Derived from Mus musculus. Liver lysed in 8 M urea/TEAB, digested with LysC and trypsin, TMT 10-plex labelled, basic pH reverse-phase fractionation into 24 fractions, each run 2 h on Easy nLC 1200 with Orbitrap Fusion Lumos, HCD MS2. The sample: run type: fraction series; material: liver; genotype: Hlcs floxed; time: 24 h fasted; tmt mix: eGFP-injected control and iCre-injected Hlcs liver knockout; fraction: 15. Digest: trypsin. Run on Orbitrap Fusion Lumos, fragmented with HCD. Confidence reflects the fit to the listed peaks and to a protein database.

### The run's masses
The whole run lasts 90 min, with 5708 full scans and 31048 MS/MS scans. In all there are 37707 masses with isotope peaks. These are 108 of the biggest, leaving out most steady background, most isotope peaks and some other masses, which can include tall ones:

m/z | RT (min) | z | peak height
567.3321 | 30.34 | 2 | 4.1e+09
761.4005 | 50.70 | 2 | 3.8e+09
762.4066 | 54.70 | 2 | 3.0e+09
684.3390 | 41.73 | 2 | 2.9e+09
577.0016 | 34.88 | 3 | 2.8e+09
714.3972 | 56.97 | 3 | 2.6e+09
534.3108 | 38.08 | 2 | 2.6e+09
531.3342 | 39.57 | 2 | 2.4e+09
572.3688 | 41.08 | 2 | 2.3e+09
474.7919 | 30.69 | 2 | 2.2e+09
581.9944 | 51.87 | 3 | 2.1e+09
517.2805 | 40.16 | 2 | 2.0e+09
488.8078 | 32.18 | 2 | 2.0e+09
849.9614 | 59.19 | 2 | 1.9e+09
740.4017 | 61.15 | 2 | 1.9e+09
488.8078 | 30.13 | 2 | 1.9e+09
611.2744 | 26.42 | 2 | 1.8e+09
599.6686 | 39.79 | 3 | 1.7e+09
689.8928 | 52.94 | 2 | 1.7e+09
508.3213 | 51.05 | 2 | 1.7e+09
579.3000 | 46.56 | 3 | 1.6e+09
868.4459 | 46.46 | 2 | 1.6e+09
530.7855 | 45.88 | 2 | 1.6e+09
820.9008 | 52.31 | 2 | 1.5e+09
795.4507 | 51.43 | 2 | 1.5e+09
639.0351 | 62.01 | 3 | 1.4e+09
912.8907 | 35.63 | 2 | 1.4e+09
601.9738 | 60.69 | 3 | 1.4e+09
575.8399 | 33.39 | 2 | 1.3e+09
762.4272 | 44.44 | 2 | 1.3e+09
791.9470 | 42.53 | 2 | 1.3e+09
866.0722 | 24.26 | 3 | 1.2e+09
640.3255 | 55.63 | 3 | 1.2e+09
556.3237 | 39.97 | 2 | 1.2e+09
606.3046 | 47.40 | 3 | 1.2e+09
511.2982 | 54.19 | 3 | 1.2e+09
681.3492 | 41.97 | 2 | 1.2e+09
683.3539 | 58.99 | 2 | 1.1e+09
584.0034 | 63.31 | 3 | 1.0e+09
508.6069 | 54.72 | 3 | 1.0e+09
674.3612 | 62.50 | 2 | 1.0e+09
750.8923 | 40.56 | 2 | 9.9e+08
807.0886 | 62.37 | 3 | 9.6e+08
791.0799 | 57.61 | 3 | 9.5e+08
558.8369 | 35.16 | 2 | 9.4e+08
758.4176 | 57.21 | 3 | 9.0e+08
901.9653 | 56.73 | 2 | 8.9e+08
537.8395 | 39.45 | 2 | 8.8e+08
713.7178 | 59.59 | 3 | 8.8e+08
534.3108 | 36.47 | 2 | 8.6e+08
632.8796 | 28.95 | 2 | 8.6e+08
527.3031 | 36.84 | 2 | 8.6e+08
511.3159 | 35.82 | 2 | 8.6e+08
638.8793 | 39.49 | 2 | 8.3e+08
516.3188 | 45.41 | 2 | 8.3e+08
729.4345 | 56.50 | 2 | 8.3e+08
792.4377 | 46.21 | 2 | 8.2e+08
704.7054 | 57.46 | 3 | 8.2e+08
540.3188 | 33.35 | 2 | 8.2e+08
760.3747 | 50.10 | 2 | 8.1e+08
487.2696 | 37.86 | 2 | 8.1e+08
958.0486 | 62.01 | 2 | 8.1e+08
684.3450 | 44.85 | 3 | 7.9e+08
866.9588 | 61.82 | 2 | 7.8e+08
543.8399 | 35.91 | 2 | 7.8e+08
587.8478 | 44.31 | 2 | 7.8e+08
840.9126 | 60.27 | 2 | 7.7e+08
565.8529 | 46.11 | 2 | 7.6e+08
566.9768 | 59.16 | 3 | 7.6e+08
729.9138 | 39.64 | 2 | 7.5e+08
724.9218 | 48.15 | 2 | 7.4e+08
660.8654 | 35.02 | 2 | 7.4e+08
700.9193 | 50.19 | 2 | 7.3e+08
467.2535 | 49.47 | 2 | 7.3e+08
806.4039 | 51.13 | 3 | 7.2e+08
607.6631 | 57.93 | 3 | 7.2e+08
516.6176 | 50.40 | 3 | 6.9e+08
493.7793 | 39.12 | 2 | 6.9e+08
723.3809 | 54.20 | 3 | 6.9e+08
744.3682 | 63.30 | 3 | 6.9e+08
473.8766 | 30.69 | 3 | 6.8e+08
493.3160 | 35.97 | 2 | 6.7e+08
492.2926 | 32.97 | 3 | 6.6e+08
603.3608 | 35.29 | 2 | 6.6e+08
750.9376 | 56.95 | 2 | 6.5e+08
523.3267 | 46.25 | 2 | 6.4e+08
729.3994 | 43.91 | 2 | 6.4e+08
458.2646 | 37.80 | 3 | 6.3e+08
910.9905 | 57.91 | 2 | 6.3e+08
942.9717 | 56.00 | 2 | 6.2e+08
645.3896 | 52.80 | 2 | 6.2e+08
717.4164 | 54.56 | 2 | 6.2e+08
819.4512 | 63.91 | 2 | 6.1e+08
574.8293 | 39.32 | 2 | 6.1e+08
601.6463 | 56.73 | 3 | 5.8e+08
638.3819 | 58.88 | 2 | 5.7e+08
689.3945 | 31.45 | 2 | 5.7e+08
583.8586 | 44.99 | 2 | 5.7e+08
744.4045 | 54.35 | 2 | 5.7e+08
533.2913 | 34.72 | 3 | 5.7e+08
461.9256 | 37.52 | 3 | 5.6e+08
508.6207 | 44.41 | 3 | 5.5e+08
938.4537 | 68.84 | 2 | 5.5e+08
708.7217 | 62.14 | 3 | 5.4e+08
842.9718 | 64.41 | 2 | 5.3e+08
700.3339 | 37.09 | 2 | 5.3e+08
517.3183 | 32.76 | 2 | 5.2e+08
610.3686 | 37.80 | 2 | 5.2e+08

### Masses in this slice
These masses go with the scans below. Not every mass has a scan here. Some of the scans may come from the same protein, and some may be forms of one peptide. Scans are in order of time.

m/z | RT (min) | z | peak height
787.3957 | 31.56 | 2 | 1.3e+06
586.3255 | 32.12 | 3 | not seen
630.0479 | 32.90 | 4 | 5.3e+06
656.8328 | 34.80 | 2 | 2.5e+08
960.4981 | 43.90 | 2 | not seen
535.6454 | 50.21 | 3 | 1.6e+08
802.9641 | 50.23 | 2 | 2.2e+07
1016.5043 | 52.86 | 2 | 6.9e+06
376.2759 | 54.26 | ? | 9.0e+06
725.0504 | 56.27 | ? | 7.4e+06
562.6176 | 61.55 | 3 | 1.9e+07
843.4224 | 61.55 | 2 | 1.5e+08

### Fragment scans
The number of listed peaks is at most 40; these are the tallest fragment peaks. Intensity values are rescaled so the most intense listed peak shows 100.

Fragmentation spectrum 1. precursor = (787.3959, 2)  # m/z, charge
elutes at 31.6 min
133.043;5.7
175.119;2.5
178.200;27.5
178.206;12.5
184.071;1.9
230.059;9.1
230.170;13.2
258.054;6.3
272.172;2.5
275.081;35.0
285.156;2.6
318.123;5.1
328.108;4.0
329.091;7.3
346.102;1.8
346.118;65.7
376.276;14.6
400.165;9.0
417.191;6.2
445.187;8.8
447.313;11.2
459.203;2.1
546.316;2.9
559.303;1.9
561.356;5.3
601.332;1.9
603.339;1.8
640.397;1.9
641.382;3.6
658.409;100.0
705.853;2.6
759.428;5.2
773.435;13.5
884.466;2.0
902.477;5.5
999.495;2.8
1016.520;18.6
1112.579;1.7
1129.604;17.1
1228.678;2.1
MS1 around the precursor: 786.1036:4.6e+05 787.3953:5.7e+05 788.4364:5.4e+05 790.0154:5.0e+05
Ion assignments: 376.276 y1, 447.313 y2, 561.356 y3, 658.409 y4, 773.435 y5, 902.477 y6, 1016.520 y7, 1129.604 y8, 1228.678 y9, 275.081 b2, 346.118 b3, 445.187 b4, 640.397 y4-H2O, 641.382 y4-NH3, 884.466 y6-H2O, 999.495 y7-NH3, 1112.579 y8-NH3, 258.054 b2-NH3, 328.108 b3-H2O, 329.091 b3-NH3, 133.043 a1, 318.123 a3, 417.191 a4, 285.156 internal NAV, 230.170 intact tag
Putative IDs:
1. C(cam)NAVINEDPNAK(tmt) (confidence 0.99)
From: Kinesin-like protein KIF1B (Kif1b, Q60575)

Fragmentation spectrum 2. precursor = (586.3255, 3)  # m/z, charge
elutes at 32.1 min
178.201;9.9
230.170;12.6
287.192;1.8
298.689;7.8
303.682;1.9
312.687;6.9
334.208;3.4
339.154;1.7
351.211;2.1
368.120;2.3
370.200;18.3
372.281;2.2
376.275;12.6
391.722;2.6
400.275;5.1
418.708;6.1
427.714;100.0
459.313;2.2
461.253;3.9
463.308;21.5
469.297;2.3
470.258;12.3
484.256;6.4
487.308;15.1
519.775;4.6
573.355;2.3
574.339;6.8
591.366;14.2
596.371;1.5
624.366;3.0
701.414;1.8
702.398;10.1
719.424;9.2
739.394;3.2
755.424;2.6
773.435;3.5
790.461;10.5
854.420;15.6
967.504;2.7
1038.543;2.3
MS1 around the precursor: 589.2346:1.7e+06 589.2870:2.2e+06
Ion assignments: 376.275 y1, 463.308 y2, 591.366 y3, 719.424 y4, 790.461 y5, 287.192 b1, 400.275 b2, 487.308 b3, 624.366 b4, 312.687 b4²⁺, 739.394 b5, 370.200 b5²⁺, 854.420 b6, 427.714 b6²⁺, 967.504 b7, 484.256 b7²⁺, 1038.543 b8, 519.775 b8²⁺, 573.355 y3-H2O, 574.339 y3-NH3, 701.414 y4-H2O, 702.398 y4-NH3, 351.211 y4-H2O²⁺, 773.435 y5-NH3, 469.297 b3-H2O, 303.682 b4-H2O²⁺, 418.708 b6-H2O²⁺, 372.281 a2, 459.313 a3, 596.371 a4, 368.120 internal HDD, 230.170 intact tag
Putative IDs:
1. (tmt)-GISHDDIAQQSK(tmt) (confidence 0.99)
From: C3H1-type domain-containing protein (Zc3h7a, Q3UBH9)

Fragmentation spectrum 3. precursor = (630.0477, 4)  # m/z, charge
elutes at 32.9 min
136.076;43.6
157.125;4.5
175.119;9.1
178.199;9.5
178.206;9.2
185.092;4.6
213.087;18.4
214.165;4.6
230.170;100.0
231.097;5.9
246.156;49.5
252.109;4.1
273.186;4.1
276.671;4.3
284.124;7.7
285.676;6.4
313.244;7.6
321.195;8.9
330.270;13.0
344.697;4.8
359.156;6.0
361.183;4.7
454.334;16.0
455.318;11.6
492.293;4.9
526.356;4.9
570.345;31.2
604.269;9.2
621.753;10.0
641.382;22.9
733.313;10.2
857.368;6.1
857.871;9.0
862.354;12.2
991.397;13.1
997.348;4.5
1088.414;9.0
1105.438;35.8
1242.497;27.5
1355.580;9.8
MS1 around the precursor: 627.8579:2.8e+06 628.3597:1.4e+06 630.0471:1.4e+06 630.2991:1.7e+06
Ion assignments: 175.119 y1, 246.156 y2, 361.183 y3, 604.269 y5, 733.313 y6, 862.354 y7, 991.397 y8, 1105.438 y9, 1242.497 y10, 621.753 y10²⁺, 1355.580 y11, 857.368 y14²⁺, 455.318 b2, 570.345 b3, 285.676 b3²⁺, 641.382 b4, 321.195 b4²⁺, 1088.414 y9-NH3, 276.671 b3-H2O²⁺, 330.270 a1, 185.092 internal PD-CO, 213.087 internal PD, 231.097 internal TE, 252.109 internal HN, 284.124 internal PDA, 359.156 internal TEQ, 136.076 imm(Y), 230.170 intact tag, 857.871 y14²⁺ isotope
Putative IDs:
1. K(tmt)PDAYTEQLHNEEENEDAR (confidence 0.90)
2. (tmt)-KPDAYTEQLHNEEENEDAR (confidence 0.05)
From: Proton-transporting V-type ATPase complex assembly regulator TMEM9 (Tmem9, Q9CR23)

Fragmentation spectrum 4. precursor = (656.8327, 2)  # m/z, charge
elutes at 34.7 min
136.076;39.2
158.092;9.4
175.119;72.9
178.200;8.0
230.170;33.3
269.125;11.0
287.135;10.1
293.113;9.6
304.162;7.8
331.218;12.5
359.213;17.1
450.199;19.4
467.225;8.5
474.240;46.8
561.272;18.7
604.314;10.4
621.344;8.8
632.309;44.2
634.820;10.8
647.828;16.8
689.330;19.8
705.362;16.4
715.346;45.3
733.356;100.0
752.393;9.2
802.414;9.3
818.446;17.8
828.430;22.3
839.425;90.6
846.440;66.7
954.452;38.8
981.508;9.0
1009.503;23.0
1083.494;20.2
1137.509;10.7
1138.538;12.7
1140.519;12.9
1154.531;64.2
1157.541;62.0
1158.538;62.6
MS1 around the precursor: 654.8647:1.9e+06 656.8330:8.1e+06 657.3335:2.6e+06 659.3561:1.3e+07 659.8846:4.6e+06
Ion assignments: 175.119 y1, 304.162 y2, 467.225 y3, 752.393 y6, 839.425 y7, 954.452 y8, 359.213 b1, 474.240 b2, 561.272 b3, 632.309 b4, 733.356 b5, 846.440 b6, 1009.503 b7, 1138.538 b8, 158.092 y1-NH3, 287.135 y2-NH3, 450.199 y3-NH3, 715.346 b5-H2O, 828.430 b6-H2O, 331.218 a1, 604.314 a4, 705.362 a5, 818.446 a6, 981.508 a7, 647.828 p-H2O²⁺, 293.113 internal YE, 136.076 imm(Y), 230.170 intact tag
Putative IDs:
1. (tmt)-EDSATLYER (confidence 0.99)
From: Dimethylglycine dehydrogenase, mitochondrial (Dmgdh, Q9DBT9)

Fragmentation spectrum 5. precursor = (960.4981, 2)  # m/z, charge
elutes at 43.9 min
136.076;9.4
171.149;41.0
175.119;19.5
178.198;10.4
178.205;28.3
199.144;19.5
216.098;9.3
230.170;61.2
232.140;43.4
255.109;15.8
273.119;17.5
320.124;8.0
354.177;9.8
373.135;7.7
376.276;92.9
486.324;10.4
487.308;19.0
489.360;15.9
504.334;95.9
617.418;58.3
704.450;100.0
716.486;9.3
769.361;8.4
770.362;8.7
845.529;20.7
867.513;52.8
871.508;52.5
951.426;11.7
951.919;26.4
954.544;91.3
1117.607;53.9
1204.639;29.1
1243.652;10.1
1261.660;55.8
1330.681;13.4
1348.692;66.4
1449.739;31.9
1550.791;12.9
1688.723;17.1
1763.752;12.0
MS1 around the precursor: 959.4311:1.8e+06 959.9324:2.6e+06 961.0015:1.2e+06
Ion assignments: 376.276 y1, 504.334 y2, 617.418 y3, 704.450 y4, 867.513 y5, 954.544 y6, 1117.607 y7, 1204.639 y8, 1261.660 y9, 1348.692 y10, 1449.739 y11, 1550.791 y12, 199.144 b2, 486.324 y2-H2O, 487.308 y2-NH3, 1243.652 y9-H2O, 1330.681 y10-H2O, 171.149 a2, 216.098 internal NT, 255.109 internal GNT-H2O, 273.119 internal GNT, 136.076 imm(Y), 230.170 intact tag
Putative IDs:
1. VVGNTTSGSYSYSIQK(tmt) (confidence 0.99)
From: Dimethylglycine dehydrogenase, mitochondrial (Dmgdh, Q9DBT9)

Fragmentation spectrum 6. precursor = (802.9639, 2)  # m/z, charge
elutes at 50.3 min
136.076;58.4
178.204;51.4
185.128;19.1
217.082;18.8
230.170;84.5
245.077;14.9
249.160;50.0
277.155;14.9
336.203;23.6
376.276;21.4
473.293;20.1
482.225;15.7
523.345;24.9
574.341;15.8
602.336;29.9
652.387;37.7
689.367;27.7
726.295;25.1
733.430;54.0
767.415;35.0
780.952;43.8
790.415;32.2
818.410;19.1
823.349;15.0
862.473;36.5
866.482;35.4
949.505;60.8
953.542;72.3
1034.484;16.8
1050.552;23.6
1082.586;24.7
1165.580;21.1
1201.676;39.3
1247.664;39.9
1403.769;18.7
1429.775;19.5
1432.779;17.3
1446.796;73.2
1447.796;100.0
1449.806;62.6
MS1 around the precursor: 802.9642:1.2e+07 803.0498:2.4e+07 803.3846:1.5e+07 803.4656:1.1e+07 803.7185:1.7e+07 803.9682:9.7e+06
Ion assignments: 376.276 y1, 523.345 y2, 652.387 y3, 767.415 y4, 866.482 y5, 185.128 b2, 953.542 b9, 1082.586 b10, 1201.676 y8-NH3, 1403.769 y10-NH3, 230.170 intact tag
Putative IDs:
1. LATTPVRVDEFK(tmt) (confidence 0.99)
From: Dimethylglycine dehydrogenase, mitochondrial (Dmgdh, Q9DBT9)

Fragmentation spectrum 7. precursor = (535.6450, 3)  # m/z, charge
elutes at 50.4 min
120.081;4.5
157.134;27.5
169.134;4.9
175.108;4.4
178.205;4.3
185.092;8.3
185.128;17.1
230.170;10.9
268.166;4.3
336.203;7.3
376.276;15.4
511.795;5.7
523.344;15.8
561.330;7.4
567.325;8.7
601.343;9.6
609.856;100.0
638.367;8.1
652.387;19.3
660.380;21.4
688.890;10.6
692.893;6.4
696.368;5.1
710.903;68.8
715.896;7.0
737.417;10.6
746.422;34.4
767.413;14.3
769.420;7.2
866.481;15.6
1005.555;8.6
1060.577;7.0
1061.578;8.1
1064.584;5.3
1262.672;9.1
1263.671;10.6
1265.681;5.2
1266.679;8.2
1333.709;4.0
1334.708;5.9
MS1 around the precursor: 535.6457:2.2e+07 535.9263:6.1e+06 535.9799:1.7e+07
The same neutral mass as scan 6, in a different charge state and at about the same time. Shared peaks include that scan's b2, y1, y2, y3, y4 and y5.
Ion assignments: 376.276 y1, 523.344 y2, 652.387 y3, 767.413 y4, 866.481 y5, 511.795 y6²⁺, 561.330 y7²⁺, 609.856 y8²⁺, 660.380 y9²⁺, 710.903 y10²⁺, 746.422 y11²⁺, 185.128 b2, 1005.555 y6-NH3, 601.343 y8-NH3²⁺, 737.417 y11-H2O²⁺, 268.166 b3-H2O, 157.134 a2, 567.325 internal PVRVD, 696.368 internal PVRVDE, 120.081 imm(F), 230.170 intact tag
Putative IDs:
1. LATTPVRVDEFK(tmt) (confidence 0.99)
From: Dimethylglycine dehydrogenase, mitochondrial (Dmgdh, Q9DBT9)

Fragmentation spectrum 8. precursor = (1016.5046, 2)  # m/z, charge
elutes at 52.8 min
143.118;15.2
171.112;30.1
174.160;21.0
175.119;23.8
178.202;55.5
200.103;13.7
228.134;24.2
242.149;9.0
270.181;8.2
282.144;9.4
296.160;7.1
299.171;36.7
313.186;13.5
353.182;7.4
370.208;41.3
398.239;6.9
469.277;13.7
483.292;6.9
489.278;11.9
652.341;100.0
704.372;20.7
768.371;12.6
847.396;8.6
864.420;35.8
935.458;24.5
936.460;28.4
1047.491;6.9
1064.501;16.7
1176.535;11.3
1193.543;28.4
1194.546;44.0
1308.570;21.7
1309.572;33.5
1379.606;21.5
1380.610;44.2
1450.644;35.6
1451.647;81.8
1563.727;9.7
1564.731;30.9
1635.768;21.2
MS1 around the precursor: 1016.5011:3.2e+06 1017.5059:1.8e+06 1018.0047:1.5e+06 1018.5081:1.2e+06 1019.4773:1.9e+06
Ion assignments: 175.119 y1, 489.278 y5, 652.341 y6, 864.420 y8, 935.458 y9, 1064.501 y10, 1193.543 y11, 1308.570 y12, 1379.606 y13, 1450.644 y14, 1563.727 y15, 171.112 b2, 270.181 b3, 398.239 b4, 469.277 b5, 847.396 y8-NH3, 143.118 a2, 200.103 internal QA, 228.134 internal VQ, 299.171 internal AVQ, 313.186 internal QAI, 370.208 internal AVQA, 936.460 y9 isotope, 1309.572 y12 isotope
Putative IDs:
1. VAVQAIAADEEAPDYGSGIR (confidence 0.99)
From: Kinesin-like protein KIF1B (Kif1b, Q60575)

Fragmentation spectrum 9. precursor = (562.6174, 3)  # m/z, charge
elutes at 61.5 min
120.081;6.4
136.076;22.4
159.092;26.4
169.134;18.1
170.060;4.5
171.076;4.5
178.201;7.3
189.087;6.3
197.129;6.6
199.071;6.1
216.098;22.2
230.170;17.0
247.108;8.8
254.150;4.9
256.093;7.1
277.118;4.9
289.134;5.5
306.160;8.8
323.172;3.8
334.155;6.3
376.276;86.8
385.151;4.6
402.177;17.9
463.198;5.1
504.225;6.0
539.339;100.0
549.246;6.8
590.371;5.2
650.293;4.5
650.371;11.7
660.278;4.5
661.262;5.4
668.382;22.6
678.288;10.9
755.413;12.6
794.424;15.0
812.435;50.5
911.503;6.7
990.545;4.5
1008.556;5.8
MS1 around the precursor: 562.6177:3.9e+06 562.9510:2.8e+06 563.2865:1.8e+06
Ion assignments: 376.276 y1, 539.339 y2, 668.382 y3, 755.413 y4, 812.435 y5, 911.503 y6, 1008.556 y7, 216.098 b2, 402.177 b3, 549.246 b4, 678.288 b5, 650.371 y3-H2O, 794.424 y5-H2O, 990.545 y7-H2O, 199.071 b2-NH3, 385.151 b3-NH3, 660.278 b5-H2O, 661.262 b5-NH3, 650.293 a5, 169.134 internal PV-CO, 197.129 internal PV, 254.150 internal PVG, 277.118 internal FE, 306.160 internal WF-CO, 334.155 internal WF, 463.198 internal WFE, 120.081 imm(F), 136.076 imm(Y), 159.092 imm(W), 230.170 intact tag
Putative IDs:
1. TNWFEPVGSEYK(tmt) (confidence 0.99)
From: Dimethylglycine dehydrogenase, mitochondrial (Dmgdh, Q9DBT9)

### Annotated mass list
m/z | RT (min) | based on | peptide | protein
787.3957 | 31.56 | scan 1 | C(cam)NAVINEDPNAK(tmt) | Kif1b
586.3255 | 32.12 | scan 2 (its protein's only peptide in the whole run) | (tmt)-GISHDDIAQQSK(tmt) | Zc3h7a (rests on one peptide)
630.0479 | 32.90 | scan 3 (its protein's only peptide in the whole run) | K(tmt)PDAYTEQLHNEEENEDAR (site uncertain) | Tmem9 (rests on one peptide)
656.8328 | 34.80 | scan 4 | (tmt)-EDSATLYER | Dmgdh
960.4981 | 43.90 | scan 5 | VVGNTTSGSYSYSIQK(tmt) | Dmgdh
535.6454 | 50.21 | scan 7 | LATTPVRVDEFK(tmt) | Dmgdh
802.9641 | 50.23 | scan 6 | LATTPVRVDEFK(tmt) | Dmgdh
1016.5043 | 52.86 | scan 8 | VAVQAIAADEEAPDYGSGIR | Kif1b
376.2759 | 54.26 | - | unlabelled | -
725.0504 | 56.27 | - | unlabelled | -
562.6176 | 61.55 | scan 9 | TNWFEPVGSEYK(tmt) | Dmgdh
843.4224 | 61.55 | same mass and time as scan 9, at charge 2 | TNWFEPVGSEYK(tmt) | Dmgdh

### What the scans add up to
- Scans 1 and 8: 2 peptides of Kinesin-like protein KIF1B (Kif1b, Q60575). These scans cover residues 356-367 and 1008-1027 of its 1816 residues.
- Scans 4, 5, 6, 7 and 9: 4 peptides of Dimethylglycine dehydrogenase, mitochondrial (Dmgdh, Q9DBT9). These scans cover residues 130-141, 505-516, 682-690 and 789-804 of its 869 residues.